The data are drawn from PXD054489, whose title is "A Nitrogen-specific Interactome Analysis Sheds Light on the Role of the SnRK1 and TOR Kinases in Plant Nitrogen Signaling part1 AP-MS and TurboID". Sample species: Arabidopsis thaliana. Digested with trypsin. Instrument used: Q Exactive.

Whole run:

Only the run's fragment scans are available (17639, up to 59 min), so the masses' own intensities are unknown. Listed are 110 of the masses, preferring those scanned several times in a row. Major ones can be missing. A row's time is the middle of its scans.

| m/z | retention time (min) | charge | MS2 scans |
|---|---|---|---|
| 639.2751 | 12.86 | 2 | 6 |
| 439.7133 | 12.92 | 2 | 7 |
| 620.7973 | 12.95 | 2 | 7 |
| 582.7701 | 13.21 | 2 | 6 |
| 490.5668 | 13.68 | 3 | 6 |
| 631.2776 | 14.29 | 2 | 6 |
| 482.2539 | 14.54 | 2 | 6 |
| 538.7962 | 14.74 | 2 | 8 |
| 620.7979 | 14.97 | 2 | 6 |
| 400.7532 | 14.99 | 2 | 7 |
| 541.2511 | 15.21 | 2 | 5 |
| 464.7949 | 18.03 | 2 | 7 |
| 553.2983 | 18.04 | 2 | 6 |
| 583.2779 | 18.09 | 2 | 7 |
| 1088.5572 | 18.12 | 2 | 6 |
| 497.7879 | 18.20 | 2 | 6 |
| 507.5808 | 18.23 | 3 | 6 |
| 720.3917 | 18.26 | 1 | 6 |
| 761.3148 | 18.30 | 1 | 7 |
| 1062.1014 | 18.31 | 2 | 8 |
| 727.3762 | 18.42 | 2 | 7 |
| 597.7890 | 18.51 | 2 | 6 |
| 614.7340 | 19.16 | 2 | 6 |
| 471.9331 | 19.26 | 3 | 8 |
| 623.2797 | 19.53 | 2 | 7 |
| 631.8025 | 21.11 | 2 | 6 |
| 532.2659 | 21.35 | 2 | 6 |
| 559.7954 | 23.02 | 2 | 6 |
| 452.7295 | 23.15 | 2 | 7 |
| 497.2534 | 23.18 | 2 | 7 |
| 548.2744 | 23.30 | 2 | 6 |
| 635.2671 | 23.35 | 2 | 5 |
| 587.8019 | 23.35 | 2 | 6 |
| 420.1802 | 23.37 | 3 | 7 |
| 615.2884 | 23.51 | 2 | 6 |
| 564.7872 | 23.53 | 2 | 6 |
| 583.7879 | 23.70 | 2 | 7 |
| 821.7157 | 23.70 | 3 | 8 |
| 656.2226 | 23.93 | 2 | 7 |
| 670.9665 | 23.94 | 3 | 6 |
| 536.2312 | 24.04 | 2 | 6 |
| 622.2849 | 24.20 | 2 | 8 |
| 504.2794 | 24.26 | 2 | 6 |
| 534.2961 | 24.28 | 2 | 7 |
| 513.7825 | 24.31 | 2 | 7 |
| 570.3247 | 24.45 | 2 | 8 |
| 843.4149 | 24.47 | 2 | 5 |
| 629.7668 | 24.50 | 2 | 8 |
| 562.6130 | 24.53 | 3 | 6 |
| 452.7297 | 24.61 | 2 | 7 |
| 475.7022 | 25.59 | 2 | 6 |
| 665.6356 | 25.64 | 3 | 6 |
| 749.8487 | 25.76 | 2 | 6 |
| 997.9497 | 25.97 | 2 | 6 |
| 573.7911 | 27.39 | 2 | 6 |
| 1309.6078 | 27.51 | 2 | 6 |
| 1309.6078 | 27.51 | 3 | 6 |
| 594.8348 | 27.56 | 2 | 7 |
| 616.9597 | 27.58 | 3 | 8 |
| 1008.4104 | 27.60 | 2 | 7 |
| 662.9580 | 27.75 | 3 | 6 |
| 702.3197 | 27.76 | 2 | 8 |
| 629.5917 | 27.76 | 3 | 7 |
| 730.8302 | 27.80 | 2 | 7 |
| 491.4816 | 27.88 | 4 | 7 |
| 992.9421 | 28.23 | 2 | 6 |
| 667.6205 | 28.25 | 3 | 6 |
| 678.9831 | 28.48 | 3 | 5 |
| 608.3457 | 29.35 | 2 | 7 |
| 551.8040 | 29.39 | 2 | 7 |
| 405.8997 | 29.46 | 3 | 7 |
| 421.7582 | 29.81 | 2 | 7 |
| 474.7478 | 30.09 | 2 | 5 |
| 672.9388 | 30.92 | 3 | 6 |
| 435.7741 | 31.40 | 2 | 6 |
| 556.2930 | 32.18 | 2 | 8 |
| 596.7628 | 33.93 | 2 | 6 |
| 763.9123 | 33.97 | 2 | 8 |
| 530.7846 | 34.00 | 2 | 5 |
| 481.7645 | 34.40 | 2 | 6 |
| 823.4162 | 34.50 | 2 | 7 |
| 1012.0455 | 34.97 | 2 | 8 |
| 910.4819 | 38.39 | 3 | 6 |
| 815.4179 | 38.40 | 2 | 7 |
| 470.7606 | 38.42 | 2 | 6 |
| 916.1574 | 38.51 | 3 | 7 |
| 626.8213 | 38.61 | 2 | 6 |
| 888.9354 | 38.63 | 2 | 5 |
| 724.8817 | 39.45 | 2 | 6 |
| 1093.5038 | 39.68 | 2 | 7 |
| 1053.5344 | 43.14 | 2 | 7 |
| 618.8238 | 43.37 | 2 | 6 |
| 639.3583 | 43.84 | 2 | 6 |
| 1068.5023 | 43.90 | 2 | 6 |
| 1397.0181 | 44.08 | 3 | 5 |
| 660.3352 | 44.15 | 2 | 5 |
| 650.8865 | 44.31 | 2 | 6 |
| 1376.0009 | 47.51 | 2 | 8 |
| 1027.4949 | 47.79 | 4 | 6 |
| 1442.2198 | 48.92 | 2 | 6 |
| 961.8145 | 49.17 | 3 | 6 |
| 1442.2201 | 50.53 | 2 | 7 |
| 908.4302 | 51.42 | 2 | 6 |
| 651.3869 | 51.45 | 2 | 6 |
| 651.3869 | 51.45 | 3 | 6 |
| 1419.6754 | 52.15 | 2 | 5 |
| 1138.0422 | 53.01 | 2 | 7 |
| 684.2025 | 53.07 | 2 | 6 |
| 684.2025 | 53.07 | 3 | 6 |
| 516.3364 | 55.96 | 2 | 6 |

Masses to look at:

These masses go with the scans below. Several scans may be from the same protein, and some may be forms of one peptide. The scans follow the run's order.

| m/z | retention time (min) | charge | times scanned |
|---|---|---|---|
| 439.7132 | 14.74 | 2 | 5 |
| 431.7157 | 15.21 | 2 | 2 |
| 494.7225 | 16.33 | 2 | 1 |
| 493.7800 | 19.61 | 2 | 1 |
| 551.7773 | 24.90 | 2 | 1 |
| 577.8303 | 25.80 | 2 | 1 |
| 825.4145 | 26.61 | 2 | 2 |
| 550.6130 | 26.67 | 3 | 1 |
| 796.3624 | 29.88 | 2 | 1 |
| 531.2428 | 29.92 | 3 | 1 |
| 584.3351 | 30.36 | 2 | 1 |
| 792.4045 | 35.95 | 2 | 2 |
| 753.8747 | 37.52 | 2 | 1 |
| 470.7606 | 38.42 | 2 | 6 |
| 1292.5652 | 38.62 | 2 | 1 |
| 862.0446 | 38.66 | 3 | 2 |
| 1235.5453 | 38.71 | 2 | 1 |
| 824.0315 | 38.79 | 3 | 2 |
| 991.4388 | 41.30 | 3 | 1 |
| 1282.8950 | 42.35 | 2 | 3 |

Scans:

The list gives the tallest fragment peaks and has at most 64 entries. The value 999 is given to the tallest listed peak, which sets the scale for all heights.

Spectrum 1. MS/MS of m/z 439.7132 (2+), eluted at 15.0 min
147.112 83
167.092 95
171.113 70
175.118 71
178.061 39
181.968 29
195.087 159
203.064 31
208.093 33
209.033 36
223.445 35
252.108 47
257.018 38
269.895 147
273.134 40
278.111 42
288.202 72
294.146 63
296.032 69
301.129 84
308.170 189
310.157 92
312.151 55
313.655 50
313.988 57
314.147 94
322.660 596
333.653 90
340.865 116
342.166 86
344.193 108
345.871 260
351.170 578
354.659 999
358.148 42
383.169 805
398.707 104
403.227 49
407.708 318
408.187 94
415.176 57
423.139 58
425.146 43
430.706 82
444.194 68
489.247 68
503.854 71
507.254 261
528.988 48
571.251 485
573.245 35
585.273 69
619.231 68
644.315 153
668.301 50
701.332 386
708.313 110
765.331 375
Best hit: IGHYNM[Oxidation]K (99%)
Protein: SNF1-related protein kinase catalytic subunit alpha KIN10 (KIN10, Q38997) (or a close relative)
Marked peaks: [(147.112, "y1"), (294.146, "y2"), (408.187, "y3"), (571.251, "y4"), (708.313, "y5"), (354.659, "y5^2"), (765.331, "y6"), (383.169, "y6^2"), (171.113, "b2"), (308.170, "b3"), (585.273, "b5"), (344.193, "y3-CH4SO"), (507.254, "y4-CH4SO"), (644.315, "y5-CH4SO"), (322.660, "y5-CH4SO^2"), (701.332, "y6-CH4SO"), (351.170, "y6-CH4SO^2"), (358.148, "b6-NH3^2"), (430.706, "prec-H2O^2"), (167.092, "internal GH-CO"), (195.087, "internal GH"), (273.134, "internal HY-CO"), (278.111, "internal YN"), (301.129, "internal HY"), (425.146, "internal YNM[Oxidation]")]

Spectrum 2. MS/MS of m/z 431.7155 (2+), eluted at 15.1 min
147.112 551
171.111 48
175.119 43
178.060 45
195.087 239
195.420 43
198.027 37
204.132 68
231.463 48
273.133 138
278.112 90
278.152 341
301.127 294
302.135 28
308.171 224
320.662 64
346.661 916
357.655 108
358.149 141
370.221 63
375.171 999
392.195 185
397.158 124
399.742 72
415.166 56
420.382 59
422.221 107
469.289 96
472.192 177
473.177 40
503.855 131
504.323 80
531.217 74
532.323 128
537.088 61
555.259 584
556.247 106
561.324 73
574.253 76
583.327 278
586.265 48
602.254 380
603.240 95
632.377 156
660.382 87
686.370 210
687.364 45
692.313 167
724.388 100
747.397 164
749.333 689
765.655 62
Against scan 1, the neutral mass is about 16.00 Da lighter. The peaks in common include scan 1's b2, b3 and y1. Shifted by that mass, divided by the ion's charge: scan 1's y2 to 278.152, y3 to 392.195, y4 to 555.259, y5 to 692.313, y5^2 to 346.661.
Best hit: IGHYNMK (99%)
Protein: SNF1-related protein kinase catalytic subunit alpha KIN10 (KIN10, Q38997) (or a close relative)
Marked peaks: [(147.112, "y1"), (278.152, "y2"), (392.195, "y3"), (555.259, "y4"), (692.313, "y5"), (346.661, "y5^2"), (749.333, "y6"), (375.171, "y6^2"), (171.111, "b2"), (308.171, "b3"), (195.087, "internal GH"), (278.112, "internal YN"), (358.149, "internal GHY"), (472.192, "internal GHYN")]
Looks chimeric with: HYTEAIK/2 at m/z 431.23, with b2 301.127, b4 531.217, y5 561.324, b5 602.254, y6 724.388

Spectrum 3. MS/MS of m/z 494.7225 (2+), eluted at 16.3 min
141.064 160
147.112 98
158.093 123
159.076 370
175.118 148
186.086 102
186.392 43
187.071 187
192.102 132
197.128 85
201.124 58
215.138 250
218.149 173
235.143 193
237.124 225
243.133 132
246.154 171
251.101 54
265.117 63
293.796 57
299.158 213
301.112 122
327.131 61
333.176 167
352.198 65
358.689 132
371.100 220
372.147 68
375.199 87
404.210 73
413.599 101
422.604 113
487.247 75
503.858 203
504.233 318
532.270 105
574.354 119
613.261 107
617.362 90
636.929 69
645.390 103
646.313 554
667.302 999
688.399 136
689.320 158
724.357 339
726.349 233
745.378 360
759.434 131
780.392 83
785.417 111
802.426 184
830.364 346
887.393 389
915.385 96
Best hit: TGYYEEAR (99%)
Protein: Nuclear pore complex protein NUP93B (NUP93B, F4J284) (or a close relative)
Marked peaks: [(175.118, "y1"), (246.154, "y2"), (375.199, "y3"), (504.233, "y4"), (667.302, "y5"), (830.364, "y6"), (887.393, "y7"), (159.076, "b2"), (158.093, "y1-NH3"), (141.064, "b2-H2O")]

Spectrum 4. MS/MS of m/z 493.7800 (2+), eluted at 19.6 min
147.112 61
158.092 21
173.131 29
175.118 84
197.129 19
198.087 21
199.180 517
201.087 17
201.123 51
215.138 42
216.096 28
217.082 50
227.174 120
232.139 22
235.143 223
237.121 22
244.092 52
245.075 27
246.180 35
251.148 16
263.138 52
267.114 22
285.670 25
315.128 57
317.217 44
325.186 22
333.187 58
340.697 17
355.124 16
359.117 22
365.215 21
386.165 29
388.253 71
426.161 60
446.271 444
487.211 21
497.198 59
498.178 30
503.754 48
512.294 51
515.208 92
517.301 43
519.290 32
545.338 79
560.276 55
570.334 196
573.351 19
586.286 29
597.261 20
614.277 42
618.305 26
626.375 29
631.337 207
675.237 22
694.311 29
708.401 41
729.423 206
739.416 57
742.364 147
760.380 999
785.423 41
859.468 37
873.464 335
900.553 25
Best hit: IIENEAAVK (99%)
Protein: SNF1-related protein kinase catalytic subunit alpha KIN10 (KIN10, Q38997)
Marked peaks: [(147.112, "y1"), (246.180, "y2"), (317.217, "y3"), (388.253, "y4"), (517.301, "y5"), (631.337, "y6"), (760.380, "y7"), (873.464, "y8"), (227.174, "b2"), (742.364, "y7-H2O"), (199.180, "a2"), (201.087, "internal EA"), (216.096, "internal EN-CO"), (244.092, "internal EN"), (315.128, "internal NEA"), (386.165, "internal NEAA")]

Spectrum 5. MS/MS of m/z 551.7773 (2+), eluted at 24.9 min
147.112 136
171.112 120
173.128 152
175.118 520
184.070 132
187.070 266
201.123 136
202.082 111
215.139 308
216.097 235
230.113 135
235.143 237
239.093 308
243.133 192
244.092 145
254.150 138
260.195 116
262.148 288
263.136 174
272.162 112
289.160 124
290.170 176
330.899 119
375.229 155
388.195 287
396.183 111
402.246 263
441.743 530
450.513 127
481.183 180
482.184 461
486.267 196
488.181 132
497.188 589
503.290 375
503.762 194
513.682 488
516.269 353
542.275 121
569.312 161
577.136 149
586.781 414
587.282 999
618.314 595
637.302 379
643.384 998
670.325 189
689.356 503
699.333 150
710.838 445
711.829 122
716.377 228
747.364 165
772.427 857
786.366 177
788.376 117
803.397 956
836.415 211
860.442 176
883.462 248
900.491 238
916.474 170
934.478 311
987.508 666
Best hit: EGINADQLSR (99%)
Protein: Nuclear pore complex protein NUP93B (NUP93B, F4J284)
Marked peaks: [(175.118, "y1"), (262.148, "y2"), (375.229, "y3"), (503.290, "y4"), (618.314, "y5"), (689.356, "y6"), (803.397, "y7"), (916.474, "y8"), (187.070, "b2"), (486.267, "y4-NH3"), (786.366, "y7-NH3"), (396.183, "b4-H2O"), (272.162, "a3")]

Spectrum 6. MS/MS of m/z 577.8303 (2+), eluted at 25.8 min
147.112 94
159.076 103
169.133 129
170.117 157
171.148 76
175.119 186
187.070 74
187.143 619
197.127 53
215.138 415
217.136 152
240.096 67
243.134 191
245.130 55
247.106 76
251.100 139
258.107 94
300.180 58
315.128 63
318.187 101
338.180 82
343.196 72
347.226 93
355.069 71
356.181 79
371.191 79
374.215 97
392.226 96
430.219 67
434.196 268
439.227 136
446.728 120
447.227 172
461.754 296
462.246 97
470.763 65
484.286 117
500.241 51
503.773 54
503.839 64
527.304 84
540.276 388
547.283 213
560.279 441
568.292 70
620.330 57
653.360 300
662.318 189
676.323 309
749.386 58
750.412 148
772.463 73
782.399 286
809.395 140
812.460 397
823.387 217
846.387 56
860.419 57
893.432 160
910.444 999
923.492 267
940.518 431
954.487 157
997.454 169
Best hit: TLQSQIHSLK (99%)
Protein: hypothetical protein (AXX17_At1g03020, A0A178W6X7)
Marked peaks: [(147.112, "y1"), (347.226, "y3"), (484.286, "y4"), (812.460, "y7"), (940.518, "y8"), (470.763, "y8^2"), (527.304, "y9^2"), (215.138, "b2"), (343.196, "b3"), (923.492, "y8-NH3"), (461.754, "y8-H2O^2"), (462.246, "y8-NH3^2"), (197.127, "b2-H2O"), (540.276, "b5-H2O"), (653.360, "b6-H2O"), (439.227, "b8-H2O^2"), (187.143, "a2"), (338.180, "internal IHS")]

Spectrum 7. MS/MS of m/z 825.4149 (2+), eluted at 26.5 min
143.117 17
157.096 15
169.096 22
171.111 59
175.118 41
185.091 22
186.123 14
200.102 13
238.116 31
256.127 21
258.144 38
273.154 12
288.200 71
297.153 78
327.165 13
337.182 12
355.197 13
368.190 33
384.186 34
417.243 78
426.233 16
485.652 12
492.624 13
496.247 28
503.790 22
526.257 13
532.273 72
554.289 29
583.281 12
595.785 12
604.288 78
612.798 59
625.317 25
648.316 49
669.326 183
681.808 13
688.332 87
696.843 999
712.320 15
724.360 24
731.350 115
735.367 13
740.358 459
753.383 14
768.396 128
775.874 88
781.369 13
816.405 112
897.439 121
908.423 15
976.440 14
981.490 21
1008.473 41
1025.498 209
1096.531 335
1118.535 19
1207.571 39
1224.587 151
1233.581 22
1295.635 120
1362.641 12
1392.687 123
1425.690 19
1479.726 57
Best hit: VASPAQAQEVHDELR (99%)
Protein: Triosephosphate isomerase, cytosolic (CTIMC, P48491)
Marked peaks: [(175.118, "y1"), (288.200, "y2"), (417.243, "y3"), (532.273, "y4"), (669.326, "y5"), (768.396, "y6"), (897.439, "y7"), (1025.498, "y8"), (1096.531, "y9"), (1224.587, "y10"), (612.798, "y10^2"), (1295.635, "y11"), (648.316, "y11^2"), (1392.687, "y12"), (696.843, "y12^2"), (1479.726, "y13"), (740.358, "y13^2"), (775.874, "y14^2"), (171.111, "b2"), (258.144, "b3"), (355.197, "b4"), (426.233, "b5"), (554.289, "b6"), (753.383, "b8"), (981.490, "b10"), (1233.581, "b12"), (681.808, "b13^2"), (1008.473, "y8-NH3"), (1207.571, "y10-NH3"), (604.288, "y10-NH3^2"), (688.332, "y12-NH3^2"), (731.350, "y13-H2O^2"), (337.182, "b4-H2O"), (735.367, "b8-H2O"), (143.117, "a2"), (816.405, "prec-H2O^2"), (157.096, "internal SP-CO"), (169.096, "internal PA"), (185.091, "internal SP"), (200.102, "internal AQ"), (238.116, "internal ASP-H2O"), (256.127, "internal ASP"), (297.153, "internal PAQ"), (327.165, "internal ASPA"), (368.190, "internal PAQA"), (384.186, "internal SPAQ"), (496.247, "internal PAQAQ")]

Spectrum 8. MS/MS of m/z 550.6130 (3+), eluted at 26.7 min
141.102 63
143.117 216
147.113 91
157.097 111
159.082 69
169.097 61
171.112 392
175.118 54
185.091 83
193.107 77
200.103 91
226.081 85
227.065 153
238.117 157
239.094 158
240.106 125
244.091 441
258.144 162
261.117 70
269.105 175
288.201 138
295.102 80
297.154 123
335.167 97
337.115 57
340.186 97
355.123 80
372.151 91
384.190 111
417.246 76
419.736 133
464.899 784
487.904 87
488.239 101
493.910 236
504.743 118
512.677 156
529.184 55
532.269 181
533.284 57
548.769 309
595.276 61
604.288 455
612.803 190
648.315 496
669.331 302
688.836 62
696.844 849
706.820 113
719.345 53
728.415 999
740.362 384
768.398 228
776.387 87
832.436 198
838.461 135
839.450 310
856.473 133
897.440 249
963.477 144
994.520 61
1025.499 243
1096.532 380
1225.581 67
Same neutral mass as scan 7, at another charge and at about the same time. Shared peaks include that scan's y6, y7, y8, y9, y10^2, y11^2, y12^2 and y13^2.
Best hit: VASPAQAQEVHDELR (99%)
Protein: Triosephosphate isomerase, cytosolic (CTIMC, P48491)
Marked peaks: [(175.118, "y1"), (288.201, "y2"), (417.246, "y3"), (532.269, "y4"), (669.331, "y5"), (335.167, "y5^2"), (768.398, "y6"), (897.440, "y7"), (1025.499, "y8"), (1096.532, "y9"), (548.769, "y9^2"), (612.803, "y10^2"), (648.315, "y11^2"), (696.844, "y12^2"), (464.899, "y12^3"), (740.362, "y13^2"), (493.910, "y13^3"), (171.112, "b2"), (258.144, "b3"), (504.743, "y8-NH3^2"), (604.288, "y10-NH3^2"), (963.477, "b10-H2O"), (143.117, "a2"), (141.102, "internal PA-CO"), (157.097, "internal SP-CO"), (169.097, "internal PA"), (185.091, "internal SP"), (200.103, "internal AQ"), (297.154, "internal PAQ")]

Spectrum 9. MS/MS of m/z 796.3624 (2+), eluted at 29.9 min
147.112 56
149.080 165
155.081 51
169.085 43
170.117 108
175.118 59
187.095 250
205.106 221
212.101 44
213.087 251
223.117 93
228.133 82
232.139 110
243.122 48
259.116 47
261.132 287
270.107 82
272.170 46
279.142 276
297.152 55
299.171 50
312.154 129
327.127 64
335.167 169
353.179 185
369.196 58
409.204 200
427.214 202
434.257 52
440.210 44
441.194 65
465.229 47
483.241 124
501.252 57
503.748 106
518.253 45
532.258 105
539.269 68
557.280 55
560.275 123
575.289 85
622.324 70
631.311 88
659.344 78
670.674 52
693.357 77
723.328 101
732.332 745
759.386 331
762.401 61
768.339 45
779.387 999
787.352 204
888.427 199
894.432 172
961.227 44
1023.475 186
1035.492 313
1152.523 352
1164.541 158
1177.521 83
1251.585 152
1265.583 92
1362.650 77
Best hit: GPGDTEFEGGIYHGR (99%)
Protein: Ubiquitin-conjugating enzyme E2 32 (UBC32, Q9LSP7)
Marked peaks: [(175.118, "y1"), (232.139, "y2"), (369.196, "y3"), (532.258, "y4"), (759.386, "y7"), (888.427, "y8"), (1035.492, "y9"), (518.253, "y9^2"), (1164.541, "y10"), (1265.583, "y11"), (155.081, "b2"), (212.101, "b3"), (327.127, "b4"), (787.352, "prec-H2O^2"), (228.133, "internal GGI"), (270.107, "internal PGD")]

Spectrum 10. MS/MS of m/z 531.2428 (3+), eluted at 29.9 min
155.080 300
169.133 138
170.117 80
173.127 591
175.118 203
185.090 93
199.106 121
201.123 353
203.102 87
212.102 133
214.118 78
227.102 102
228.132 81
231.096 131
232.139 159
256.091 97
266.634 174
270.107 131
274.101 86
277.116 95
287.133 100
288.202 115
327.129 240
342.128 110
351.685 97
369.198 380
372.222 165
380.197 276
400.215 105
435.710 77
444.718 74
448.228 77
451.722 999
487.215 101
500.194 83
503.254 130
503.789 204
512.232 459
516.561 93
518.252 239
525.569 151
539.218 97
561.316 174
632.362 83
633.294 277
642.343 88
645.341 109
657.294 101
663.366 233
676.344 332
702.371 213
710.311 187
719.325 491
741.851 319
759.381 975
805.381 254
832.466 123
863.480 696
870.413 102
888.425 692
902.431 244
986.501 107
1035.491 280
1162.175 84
The same neutral mass as scan 9, at another charge and at about the same time. Shared peaks include scan 9's b4, y1, y2, y3, y7, y8, y9 and y9^2.
Best hit: GPGDTEFEGGIYHGR (99%)
Protein: Ubiquitin-conjugating enzyme E2 32 (UBC32, Q9LSP7)
Marked peaks: [(175.118, "y1"), (232.139, "y2"), (369.198, "y3"), (266.634, "y4^2"), (645.341, "y5"), (702.371, "y6"), (351.685, "y6^2"), (759.381, "y7"), (380.197, "y7^2"), (888.425, "y8"), (444.718, "y8^2"), (1035.491, "y9"), (518.252, "y9^2"), (633.294, "y11^2"), (719.325, "y13^2"), (512.232, "y14^3"), (155.080, "b2"), (212.102, "b3"), (327.129, "b4"), (870.413, "y8-H2O"), (435.710, "y8-H2O^2"), (710.311, "y13-H2O^2"), (525.569, "prec-NH3^3"), (203.102, "internal TE-CO"), (228.132, "internal GGI"), (231.096, "internal TE"), (256.091, "internal GDT-H2O"), (270.107, "internal PGD"), (274.101, "internal GDT"), (277.116, "internal EF")]
Looks chimeric with: ASPEDIAAMR/2 at m/z 530.76, with b5 500.194, y5 561.316, y6 676.344, y7 805.381, y8 902.431

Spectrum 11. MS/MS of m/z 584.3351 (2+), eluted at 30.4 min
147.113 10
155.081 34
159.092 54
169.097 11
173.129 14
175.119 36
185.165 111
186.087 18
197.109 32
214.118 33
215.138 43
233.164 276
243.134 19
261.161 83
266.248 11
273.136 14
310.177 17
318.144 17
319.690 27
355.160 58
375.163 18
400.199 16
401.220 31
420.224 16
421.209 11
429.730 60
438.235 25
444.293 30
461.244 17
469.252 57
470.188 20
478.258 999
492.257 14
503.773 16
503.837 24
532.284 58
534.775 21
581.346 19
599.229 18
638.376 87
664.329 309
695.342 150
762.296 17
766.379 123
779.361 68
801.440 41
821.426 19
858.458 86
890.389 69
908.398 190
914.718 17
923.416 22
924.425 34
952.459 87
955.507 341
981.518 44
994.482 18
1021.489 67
Best hit: VIPGYGHGVLR (99%)
Protein: Citrate synthase 4, mitochondrial (CSY4, P20115)
Marked peaks: [(175.119, "y1"), (444.293, "y4"), (581.346, "y5"), (638.376, "y6"), (319.690, "y6^2"), (801.440, "y7"), (401.220, "y7^2"), (858.458, "y8"), (429.730, "y8^2"), (955.507, "y9"), (478.258, "y9^2"), (185.165, "a2"), (155.081, "internal PG"), (318.144, "internal PGY"), (375.163, "internal PGYG")]
Looks chimeric with: FLEDPEQYK/2 at m/z 584.78, with y1 147.113, b2 261.161, y2 310.177, y3 438.235, y5 664.329, y6 779.361, y7 908.398, y8 1021.489

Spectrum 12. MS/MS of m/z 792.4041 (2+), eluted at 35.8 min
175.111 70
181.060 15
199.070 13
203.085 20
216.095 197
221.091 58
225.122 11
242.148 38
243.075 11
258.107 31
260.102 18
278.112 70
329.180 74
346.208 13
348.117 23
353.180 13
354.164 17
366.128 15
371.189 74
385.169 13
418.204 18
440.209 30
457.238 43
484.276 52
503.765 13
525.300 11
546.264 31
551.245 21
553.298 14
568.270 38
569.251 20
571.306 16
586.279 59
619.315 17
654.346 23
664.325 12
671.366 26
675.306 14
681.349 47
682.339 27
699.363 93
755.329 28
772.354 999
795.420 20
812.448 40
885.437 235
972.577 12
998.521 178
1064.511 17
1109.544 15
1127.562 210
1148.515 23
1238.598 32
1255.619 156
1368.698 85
Best hit: SQLQELIPEQQDR (99%)
Protein: Citrate synthase 4, mitochondrial (CSY4, P20115)
Marked peaks: [(418.204, "y3"), (546.264, "y4"), (675.306, "y5"), (772.354, "y6"), (885.437, "y7"), (998.521, "y8"), (1127.562, "y9"), (1255.619, "y10"), (1368.698, "y11"), (216.095, "b2"), (329.180, "b3"), (457.238, "b4"), (586.279, "b5"), (699.363, "b6"), (812.448, "b7"), (755.329, "y6-NH3"), (1109.544, "y9-H2O"), (1238.598, "y10-NH3"), (619.315, "y10-H2O^2"), (199.070, "b2-NH3"), (440.209, "b4-NH3"), (568.270, "b5-H2O"), (569.251, "b5-NH3"), (681.349, "b6-H2O"), (682.339, "b6-NH3"), (795.420, "b7-NH3"), (671.366, "a6"), (242.148, "internal QL"), (258.107, "internal QE"), (353.180, "internal LQE-H2O"), (371.189, "internal LQE"), (484.276, "internal LQEL")]

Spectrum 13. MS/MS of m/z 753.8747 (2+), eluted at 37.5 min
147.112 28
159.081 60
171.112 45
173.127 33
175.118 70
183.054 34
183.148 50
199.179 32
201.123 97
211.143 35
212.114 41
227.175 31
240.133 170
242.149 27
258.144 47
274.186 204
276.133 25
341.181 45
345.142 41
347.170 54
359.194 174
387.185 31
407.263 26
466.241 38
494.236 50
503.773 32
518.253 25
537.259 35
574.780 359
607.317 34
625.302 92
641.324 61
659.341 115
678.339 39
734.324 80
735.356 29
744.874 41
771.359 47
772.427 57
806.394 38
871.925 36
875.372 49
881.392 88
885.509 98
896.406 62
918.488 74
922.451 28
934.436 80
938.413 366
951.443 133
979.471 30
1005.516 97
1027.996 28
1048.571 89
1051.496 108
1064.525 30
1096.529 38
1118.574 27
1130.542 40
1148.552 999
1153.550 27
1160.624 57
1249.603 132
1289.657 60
Best hit: GTVTPLGFSEEDVR (99%)
Protein: hypothetical protein (AXX17_At1g03020, A0A178W6X7)
Marked peaks: [(175.118, "y1"), (274.186, "y2"), (518.253, "y4"), (734.324, "y6"), (881.392, "y7"), (938.413, "y8"), (1051.496, "y9"), (1148.552, "y10"), (574.780, "y10^2"), (1249.603, "y11"), (625.302, "y11^2"), (258.144, "b3"), (359.194, "b4"), (1130.542, "y10-H2O"), (240.133, "b3-H2O"), (341.181, "b4-H2O"), (744.874, "prec-H2O^2"), (171.112, "internal LG"), (173.127, "internal TV-CO"), (183.148, "internal PL-CO"), (201.123, "internal TV"), (211.143, "internal PL")]

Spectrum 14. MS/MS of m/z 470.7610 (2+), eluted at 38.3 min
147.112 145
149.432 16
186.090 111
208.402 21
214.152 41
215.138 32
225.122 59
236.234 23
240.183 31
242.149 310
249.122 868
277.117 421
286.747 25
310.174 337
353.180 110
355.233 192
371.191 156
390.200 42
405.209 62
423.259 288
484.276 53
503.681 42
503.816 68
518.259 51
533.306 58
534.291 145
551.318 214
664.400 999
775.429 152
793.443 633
Best hit: FEIQLYK (80%); else FELQLYK (20%)
Leucine and isoleucine cannot be told apart here.
Protein: SNF1-related protein kinase catalytic subunit alpha KIN10 (KIN10, Q38997) (or a close relative)
Marked peaks under the best match: [(147.112, "y1"), (310.174, "y2"), (423.259, "y3"), (551.318, "y4"), (664.400, "y5"), (793.443, "y6"), (277.117, "b2"), (390.200, "b3"), (518.259, "b4"), (533.306, "y4-H2O"), (534.291, "y4-NH3"), (775.429, "y6-H2O"), (249.122, "a2"), (214.152, "internal IQ-CO"), (242.149, "internal IQ"), (353.180, "internal EIQ-H2O"), (355.233, "internal IQL"), (371.191, "internal EIQ"), (405.209, "internal QLY"), (484.276, "internal EIQL")]

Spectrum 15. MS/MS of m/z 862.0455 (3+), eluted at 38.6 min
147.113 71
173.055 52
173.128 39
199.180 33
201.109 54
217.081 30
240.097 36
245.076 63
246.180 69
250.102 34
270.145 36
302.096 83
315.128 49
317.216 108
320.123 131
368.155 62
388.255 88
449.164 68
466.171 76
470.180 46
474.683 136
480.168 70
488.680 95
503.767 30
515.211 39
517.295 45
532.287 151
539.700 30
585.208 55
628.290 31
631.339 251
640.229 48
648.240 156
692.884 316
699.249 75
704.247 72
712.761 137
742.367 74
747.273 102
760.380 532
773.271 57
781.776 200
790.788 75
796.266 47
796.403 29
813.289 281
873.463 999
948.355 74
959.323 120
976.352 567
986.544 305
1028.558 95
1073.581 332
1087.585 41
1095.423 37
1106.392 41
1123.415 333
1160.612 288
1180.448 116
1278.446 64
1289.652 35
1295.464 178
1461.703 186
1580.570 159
Against scan 4, this peptide measures about 1597.57 Da heavier. Shared peaks include scan 4's y1, y2, y3, y4, y5, y6, y7 and y8.
Best hit: NSMHDNNYFGDESSIIENEAAVK (99%)
Protein: SNF1-related protein kinase catalytic subunit alpha KIN10 (KIN10, Q38997)
Marked peaks: [(147.113, "y1"), (246.180, "y2"), (317.216, "y3"), (388.255, "y4"), (517.295, "y5"), (631.339, "y6"), (760.380, "y7"), (873.463, "y8"), (986.544, "y9"), (1073.581, "y10"), (1160.612, "y11"), (1289.652, "y12"), (1461.703, "y14"), (470.180, "b4"), (585.208, "b5"), (699.249, "b6"), (813.289, "b7"), (976.352, "b8"), (488.680, "b8^2"), (1123.415, "b9"), (1180.448, "b10"), (1295.464, "b11"), (648.240, "b11^2"), (712.761, "b12^2"), (742.367, "y7-H2O"), (796.266, "b7-NH3"), (959.323, "b8-NH3"), (480.168, "b8-NH3^2"), (1106.392, "b9-NH3"), (1278.446, "b11-NH3"), (704.247, "b12-NH3^2"), (747.273, "b13-H2O^2"), (1580.570, "b14-H2O"), (790.788, "b14-H2O^2"), (948.355, "a8"), (1095.423, "a9"), (173.055, "internal GD"), (217.081, "internal ES"), (245.076, "internal DE"), (302.096, "internal GDE"), (315.128, "internal NEA"), (320.123, "internal FGD"), (449.164, "internal FGDE")]

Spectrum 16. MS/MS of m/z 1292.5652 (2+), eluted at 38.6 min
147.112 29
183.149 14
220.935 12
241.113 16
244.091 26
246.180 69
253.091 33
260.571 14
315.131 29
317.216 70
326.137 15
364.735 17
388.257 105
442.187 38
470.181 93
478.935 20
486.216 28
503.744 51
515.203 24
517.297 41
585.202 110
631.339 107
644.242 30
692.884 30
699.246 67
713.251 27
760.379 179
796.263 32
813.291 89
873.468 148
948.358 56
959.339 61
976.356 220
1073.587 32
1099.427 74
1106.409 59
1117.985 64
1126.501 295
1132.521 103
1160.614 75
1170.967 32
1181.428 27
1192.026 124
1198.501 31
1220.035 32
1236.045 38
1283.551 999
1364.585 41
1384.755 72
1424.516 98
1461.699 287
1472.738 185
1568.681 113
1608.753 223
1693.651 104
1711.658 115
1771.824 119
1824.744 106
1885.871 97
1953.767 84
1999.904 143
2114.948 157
The same neutral mass as scan 15, at another charge and at about the same time. Shared peaks include scan 15's y4, y5, y6, y7, y8, y10, y11 and y14.
Best hit: NSMHDNNYFGDESSIIENEAAVK (99%)
Protein: SNF1-related protein kinase catalytic subunit alpha KIN10 (KIN10, Q38997)
Marked peaks: [(147.112, "y1"), (246.180, "y2"), (317.216, "y3"), (388.257, "y4"), (517.297, "y5"), (631.339, "y6"), (760.379, "y7"), (873.468, "y8"), (1073.587, "y10"), (1160.614, "y11"), (1461.699, "y14"), (1608.753, "y15"), (1771.824, "y16"), (1885.871, "y17"), (1999.904, "y18"), (2114.948, "y19"), (1126.501, "y20^2"), (1192.026, "y21^2"), (470.181, "b4"), (585.202, "b5"), (699.246, "b6"), (813.291, "b7"), (976.356, "b8"), (1424.516, "b12"), (1711.658, "b15"), (1824.744, "b16"), (1953.767, "b17"), (1117.985, "y20-NH3^2"), (796.263, "b7-NH3"), (959.339, "b8-NH3"), (1106.409, "b9-NH3"), (1693.651, "b15-H2O"), (442.187, "a4"), (948.358, "a8"), (1283.551, "prec-H2O^2"), (244.091, "internal EN"), (253.091, "internal HD"), (315.131, "internal NEA"), (486.216, "internal IENE")]

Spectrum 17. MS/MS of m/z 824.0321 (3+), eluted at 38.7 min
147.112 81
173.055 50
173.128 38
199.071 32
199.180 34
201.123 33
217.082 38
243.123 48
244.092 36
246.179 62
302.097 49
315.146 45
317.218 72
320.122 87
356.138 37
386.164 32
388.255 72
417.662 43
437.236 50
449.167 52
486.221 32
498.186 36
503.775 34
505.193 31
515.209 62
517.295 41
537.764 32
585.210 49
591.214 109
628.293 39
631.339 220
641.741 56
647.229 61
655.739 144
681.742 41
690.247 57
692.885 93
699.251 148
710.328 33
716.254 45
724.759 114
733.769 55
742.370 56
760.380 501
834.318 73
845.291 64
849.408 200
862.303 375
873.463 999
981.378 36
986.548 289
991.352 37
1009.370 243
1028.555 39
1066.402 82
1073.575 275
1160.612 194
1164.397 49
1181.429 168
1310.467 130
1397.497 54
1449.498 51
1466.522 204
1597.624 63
Compared with scan 15, this peptide measures about 114.04 Da lighter. Recurring here: scan 15's y4, y5, y6, y7, y8, y9, y10 and y11. Moved by the same mass: scan 15's b4 to 356.138 (b3 here), b6 to 585.210 (b5 here), b7 to 699.251 (b6 here), b8 to 862.303 (b7 here), b9 to 1009.370 (b8 here).
Best hit: SMHDNNYFGDESSIIENEAAVK (99%)
Protein: SNF1-related protein kinase catalytic subunit alpha KIN10 (KIN10, Q38997)
Marked peaks: [(147.112, "y1"), (246.179, "y2"), (317.218, "y3"), (388.255, "y4"), (517.295, "y5"), (631.339, "y6"), (760.380, "y7"), (873.463, "y8"), (437.236, "y8^2"), (986.548, "y9"), (1073.575, "y10"), (1160.612, "y11"), (356.138, "b3"), (585.210, "b5"), (699.251, "b6"), (862.303, "b7"), (1009.370, "b8"), (505.193, "b8^2"), (1066.402, "b9"), (1181.429, "b10"), (591.214, "b10^2"), (1310.467, "b11"), (655.739, "b11^2"), (1397.497, "b12"), (1597.624, "b14"), (742.370, "y7-H2O"), (845.291, "b7-NH3"), (1164.397, "b10-NH3"), (647.229, "b11-NH3^2"), (690.247, "b12-H2O^2"), (1466.522, "b13-H2O"), (733.769, "b13-H2O^2"), (834.318, "a7"), (173.055, "internal GD"), (173.128, "internal SI-CO"), (199.071, "internal ES-H2O"), (201.123, "internal SI"), (217.082, "internal ES"), (244.092, "internal EN"), (302.097, "internal GDE"), (320.122, "internal FGD"), (386.164, "internal NEAA"), (449.167, "internal FGDE"), (486.221, "internal IENE")]

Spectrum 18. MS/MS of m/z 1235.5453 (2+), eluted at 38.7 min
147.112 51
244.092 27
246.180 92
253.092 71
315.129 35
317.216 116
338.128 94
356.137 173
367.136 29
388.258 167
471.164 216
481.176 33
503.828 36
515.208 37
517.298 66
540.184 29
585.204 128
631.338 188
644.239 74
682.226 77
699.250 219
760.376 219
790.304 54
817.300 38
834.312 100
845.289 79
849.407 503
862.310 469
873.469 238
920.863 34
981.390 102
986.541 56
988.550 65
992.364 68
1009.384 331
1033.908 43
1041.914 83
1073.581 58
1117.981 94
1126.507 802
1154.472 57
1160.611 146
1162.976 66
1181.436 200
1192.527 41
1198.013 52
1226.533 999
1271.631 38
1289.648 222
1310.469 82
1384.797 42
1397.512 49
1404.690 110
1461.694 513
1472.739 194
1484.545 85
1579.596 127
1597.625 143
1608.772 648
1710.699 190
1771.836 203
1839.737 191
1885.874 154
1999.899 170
Same neutral mass as scan 17, at another charge and at about the same time. Recurring here: scan 17's y4, y5, y6, y7, y8, y9, y10 and y11.
Best hit: SMHDNNYFGDESSIIENEAAVK (99%)
Protein: SNF1-related protein kinase catalytic subunit alpha KIN10 (KIN10, Q38997)
Marked peaks: [(147.112, "y1"), (246.180, "y2"), (317.216, "y3"), (388.258, "y4"), (517.298, "y5"), (631.338, "y6"), (760.376, "y7"), (873.469, "y8"), (986.541, "y9"), (1073.581, "y10"), (1160.611, "y11"), (1289.648, "y12"), (1404.690, "y13"), (1461.694, "y14"), (1608.772, "y15"), (1771.836, "y16"), (1885.874, "y17"), (1999.899, "y18"), (1126.507, "y20^2"), (356.137, "b3"), (471.164, "b4"), (585.204, "b5"), (699.250, "b6"), (862.310, "b7"), (1009.384, "b8"), (1181.436, "b10"), (1310.469, "b11"), (1397.512, "b12"), (1484.545, "b13"), (1597.625, "b14"), (1710.699, "b15"), (1839.737, "b16"), (1041.914, "b18^2"), (1271.631, "y12-H2O"), (1117.981, "y20-NH3^2"), (338.128, "b3-H2O"), (682.226, "b6-NH3"), (845.289, "b7-NH3"), (992.364, "b8-NH3"), (1579.596, "b14-H2O"), (790.304, "b14-H2O^2"), (834.312, "a7"), (981.390, "a8"), (1226.533, "prec-H2O^2"), (244.092, "internal EN"), (253.092, "internal HD"), (315.129, "internal NEA"), (367.136, "internal HDN"), (481.176, "internal HDNN")]

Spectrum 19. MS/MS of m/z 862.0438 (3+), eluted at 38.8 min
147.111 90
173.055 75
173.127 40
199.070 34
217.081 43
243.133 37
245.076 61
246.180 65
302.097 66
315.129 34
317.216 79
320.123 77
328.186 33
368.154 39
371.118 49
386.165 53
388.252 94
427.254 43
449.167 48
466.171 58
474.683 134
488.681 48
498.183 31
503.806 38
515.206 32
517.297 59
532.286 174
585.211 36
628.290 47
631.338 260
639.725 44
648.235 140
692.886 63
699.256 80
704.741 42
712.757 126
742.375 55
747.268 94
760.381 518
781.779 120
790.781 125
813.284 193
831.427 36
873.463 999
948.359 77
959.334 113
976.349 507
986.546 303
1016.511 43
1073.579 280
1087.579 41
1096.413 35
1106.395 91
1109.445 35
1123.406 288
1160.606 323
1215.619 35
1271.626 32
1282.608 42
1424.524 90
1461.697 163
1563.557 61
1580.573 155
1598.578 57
Same precursor as scan 15 and at about the same time. Shared peaks include that scan's y5, y6, y7, y8, y9, y10, y11 and y14.
Best hit: NSMHDNNYFGDESSIIENEAAVK (99%)
Protein: SNF1-related protein kinase catalytic subunit alpha KIN10 (KIN10, Q38997)
Marked peaks: [(147.111, "y1"), (246.180, "y2"), (317.216, "y3"), (388.252, "y4"), (517.297, "y5"), (631.338, "y6"), (760.381, "y7"), (873.463, "y8"), (986.546, "y9"), (1073.579, "y10"), (1160.606, "y11"), (1461.697, "y14"), (585.211, "b5"), (699.256, "b6"), (813.284, "b7"), (976.349, "b8"), (488.681, "b8^2"), (1123.406, "b9"), (648.235, "b11^2"), (1424.524, "b12"), (712.757, "b12^2"), (1598.578, "b14"), (742.375, "y7-H2O"), (1271.626, "y12-H2O"), (959.334, "b8-NH3"), (1106.395, "b9-NH3"), (639.725, "b11-NH3^2"), (747.268, "b13-H2O^2"), (1580.573, "b14-H2O"), (790.781, "b14-H2O^2"), (948.359, "a8"), (173.055, "internal GD"), (199.070, "internal ES-H2O"), (217.081, "internal ES"), (243.133, "internal IE"), (245.076, "internal DE"), (302.097, "internal GDE"), (315.129, "internal NEA"), (320.123, "internal FGD"), (386.165, "internal NEAA"), (449.167, "internal FGDE")]

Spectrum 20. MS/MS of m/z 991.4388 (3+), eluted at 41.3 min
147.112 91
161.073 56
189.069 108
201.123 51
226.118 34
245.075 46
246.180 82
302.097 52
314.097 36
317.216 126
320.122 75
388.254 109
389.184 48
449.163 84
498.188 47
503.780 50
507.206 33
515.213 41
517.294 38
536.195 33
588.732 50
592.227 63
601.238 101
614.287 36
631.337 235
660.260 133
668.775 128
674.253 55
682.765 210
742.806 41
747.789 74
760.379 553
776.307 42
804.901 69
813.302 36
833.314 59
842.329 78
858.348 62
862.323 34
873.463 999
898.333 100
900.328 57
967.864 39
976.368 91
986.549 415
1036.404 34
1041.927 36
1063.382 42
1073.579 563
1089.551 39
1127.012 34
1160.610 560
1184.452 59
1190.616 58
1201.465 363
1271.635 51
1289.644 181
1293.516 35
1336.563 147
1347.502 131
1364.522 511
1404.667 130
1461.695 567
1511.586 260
Relative to scan 16, this peptide measures about 388.18 Da heavier. Shared peaks include that scan's y4, y5, y6, y7, y8, y10, y11 and y14. Shifted by that mass: that scan's b4 to 858.348 (b8 here), b7 to 1201.465 (b11 here), b8 to 1364.522 (b12 here).
Best hit: GMLSNSMHDNNYFGDESSIIENEAAVK (99%)
Protein: SNF1-related protein kinase catalytic subunit alpha KIN10 (KIN10, Q38997)
Marked peaks: [(147.112, "y1"), (246.180, "y2"), (317.216, "y3"), (388.254, "y4"), (517.294, "y5"), (631.337, "y6"), (760.379, "y7"), (873.463, "y8"), (986.549, "y9"), (1073.579, "y10"), (1160.610, "y11"), (1289.644, "y12"), (1404.667, "y13"), (1461.695, "y14"), (189.069, "b2"), (389.184, "b4"), (858.348, "b8"), (1201.465, "b11"), (601.238, "b11^2"), (1364.522, "b12"), (682.765, "b12^2"), (1511.586, "b13"), (842.329, "b15^2"), (1271.635, "y12-H2O"), (1184.452, "b11-NH3"), (592.227, "b11-H2O^2"), (1347.502, "b12-NH3"), (674.253, "b12-NH3^2"), (747.789, "b13-NH3^2"), (776.307, "b14-NH3^2"), (833.314, "b15-H2O^2"), (898.333, "b16-NH3^2"), (161.073, "a2"), (201.123, "internal LS"), (245.075, "internal DE"), (302.097, "internal GDE"), (320.122, "internal FGD"), (449.163, "internal FGDE")]

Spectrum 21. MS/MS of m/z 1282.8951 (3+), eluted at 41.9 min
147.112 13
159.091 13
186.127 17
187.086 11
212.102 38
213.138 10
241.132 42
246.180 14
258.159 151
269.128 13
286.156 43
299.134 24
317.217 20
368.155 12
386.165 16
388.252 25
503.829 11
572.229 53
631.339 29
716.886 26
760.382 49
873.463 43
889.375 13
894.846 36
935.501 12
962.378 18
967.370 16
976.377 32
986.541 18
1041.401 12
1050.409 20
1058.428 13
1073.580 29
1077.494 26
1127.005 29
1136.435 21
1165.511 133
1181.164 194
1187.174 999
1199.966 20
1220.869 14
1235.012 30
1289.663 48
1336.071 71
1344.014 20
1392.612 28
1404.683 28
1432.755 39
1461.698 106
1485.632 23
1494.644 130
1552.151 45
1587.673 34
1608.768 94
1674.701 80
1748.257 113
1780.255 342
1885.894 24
Best hit: WVPNSSADGM[Oxidation]LSNSMHDNNYFGDESSIIENEAAVK selected as M+2 (95%)
Protein: SNF1-related protein kinase catalytic subunit alpha KIN10 (KIN10, Q38997)
Marked peaks: [(147.112, "y1"), (246.180, "y2"), (317.217, "y3"), (388.252, "y4"), (631.339, "y6"), (760.382, "y7"), (873.463, "y8"), (986.541, "y9"), (1073.580, "y10"), (1289.663, "y12"), (1404.683, "y13"), (1461.698, "y14"), (1608.768, "y15"), (1885.894, "y17"), (1336.071, "y24^2"), (1392.612, "y25^2"), (1494.644, "y27^2"), (1552.151, "y28^2"), (1587.673, "y29^2"), (1674.701, "y31^2"), (1780.255, "y33^2"), (1187.174, "y33^3"), (286.156, "b2"), (1485.632, "y27-H2O^2"), (1748.257, "y33-CH4SO^2"), (258.159, "a2"), (212.102, "internal PN"), (299.134, "internal PNS"), (386.165, "internal PNSS"), (572.229, "internal PNSSAD"), (159.091, "immonium W")]

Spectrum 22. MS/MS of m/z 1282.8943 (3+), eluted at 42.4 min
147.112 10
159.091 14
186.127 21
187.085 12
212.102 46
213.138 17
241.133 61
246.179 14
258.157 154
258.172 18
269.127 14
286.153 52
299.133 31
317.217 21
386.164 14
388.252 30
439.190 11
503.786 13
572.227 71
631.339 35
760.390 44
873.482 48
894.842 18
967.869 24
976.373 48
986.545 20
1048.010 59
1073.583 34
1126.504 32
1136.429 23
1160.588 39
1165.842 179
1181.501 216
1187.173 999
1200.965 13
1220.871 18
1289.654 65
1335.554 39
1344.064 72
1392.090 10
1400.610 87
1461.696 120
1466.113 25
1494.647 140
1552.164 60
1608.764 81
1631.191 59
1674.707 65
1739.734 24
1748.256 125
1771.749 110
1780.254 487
Best hit: WVPNSSADGMLSNSM[Oxidation]HDNNYFGDESSIIENEAAVK selected as M+2 (95%)
Protein: SNF1-related protein kinase catalytic subunit alpha KIN10 (KIN10, Q38997)
Marked peaks: [(147.112, "y1"), (246.179, "y2"), (317.217, "y3"), (388.252, "y4"), (631.339, "y6"), (986.545, "y9"), (1073.583, "y10"), (1289.654, "y12"), (1461.696, "y14"), (1608.764, "y15"), (1126.504, "y20^2"), (1344.064, "y24^2"), (1400.610, "y25^2"), (1494.647, "y27^2"), (1552.164, "y28^2"), (1631.191, "y30^2"), (1674.707, "y31^2"), (1780.254, "y33^2"), (1187.173, "y33^3"), (286.153, "b2"), (1335.554, "y24-NH3^2"), (1392.090, "y25-NH3^2"), (1748.256, "y33-CH4SO^2"), (1771.749, "y33-NH3^2"), (258.157, "a2"), (212.102, "internal PN"), (299.133, "internal PNS"), (386.164, "internal PNSS"), (572.227, "internal PNSSAD"), (159.091, "immonium W")]

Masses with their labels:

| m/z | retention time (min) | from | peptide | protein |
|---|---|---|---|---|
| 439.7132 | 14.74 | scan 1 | IGHYNM[Oxidation]K | KIN10 (or a close relative) |
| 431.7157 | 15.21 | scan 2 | IGHYNMK | KIN10 (or a close relative) |
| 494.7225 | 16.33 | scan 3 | TGYYEEAR | NUP93B (or a close relative) |
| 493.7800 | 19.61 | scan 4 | IIENEAAVK | KIN10 |
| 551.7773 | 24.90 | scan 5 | EGINADQLSR | NUP93B |
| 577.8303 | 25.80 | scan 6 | TLQSQIHSLK | hypothetical protein (A0A178W6X7) |
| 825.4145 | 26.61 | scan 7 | VASPAQAQEVHDELR | CTIMC |
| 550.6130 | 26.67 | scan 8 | VASPAQAQEVHDELR | CTIMC |
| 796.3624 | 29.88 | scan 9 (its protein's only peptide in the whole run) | GPGDTEFEGGIYHGR | UBC32 (rests on one peptide) |
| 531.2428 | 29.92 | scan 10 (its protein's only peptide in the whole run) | GPGDTEFEGGIYHGR | UBC32 (rests on one peptide) |
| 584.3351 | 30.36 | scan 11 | VIPGYGHGVLR | CSY4 |
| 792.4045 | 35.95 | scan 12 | SQLQELIPEQQDR | CSY4 |
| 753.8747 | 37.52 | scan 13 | GTVTPLGFSEEDVR | hypothetical protein (A0A178W6X7) |
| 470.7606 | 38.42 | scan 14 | FEIQLYK (I or L uncertain) | KIN10 (or a close relative) |
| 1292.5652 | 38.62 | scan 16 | NSMHDNNYFGDESSIIENEAAVK | KIN10 |
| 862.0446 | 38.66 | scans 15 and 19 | NSMHDNNYFGDESSIIENEAAVK | KIN10 |
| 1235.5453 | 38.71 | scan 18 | SMHDNNYFGDESSIIENEAAVK | KIN10 |
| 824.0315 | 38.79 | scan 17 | SMHDNNYFGDESSIIENEAAVK | KIN10 |
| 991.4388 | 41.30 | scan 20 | GMLSNSMHDNNYFGDESSIIENEAAVK | KIN10 |
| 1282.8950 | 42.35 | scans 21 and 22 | WVPNSSADGM[Oxidation]LSNSMHDNNYFGDESSIIENEAAVK selected as M+2 | KIN10 |

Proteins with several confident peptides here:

- Scans 1, 2, 4, 14, 15, 16, 17, 18, 19, 20, 21 and 22: 7 peptides of SNF1-related protein kinase catalytic subunit alpha KIN10 (KIN10, Q38997). These scans cover residues 422-428, 431-465 and 472-478 of its 512 residues. 2 of the peptides could also come from a close relative.
- Scans 3 and 5: 2 peptides of Nuclear pore complex protein NUP93B (NUP93B, F4J284). These scans cover residues 70-79 and 353-360 of its 860 residues. 1 of the peptides could also come from a close relative.
- Scans 6 and 13: 2 peptides of hypothetical protein (AXX17_At1g03020, A0A178W6X7). These scans cover residues 7-20 and 112-121 of its 391 residues.
- Scans 11 and 12: 2 peptides of Citrate synthase 4, mitochondrial (CSY4, P20115). These scans cover residues 43-55 and 348-358 of its 474 residues.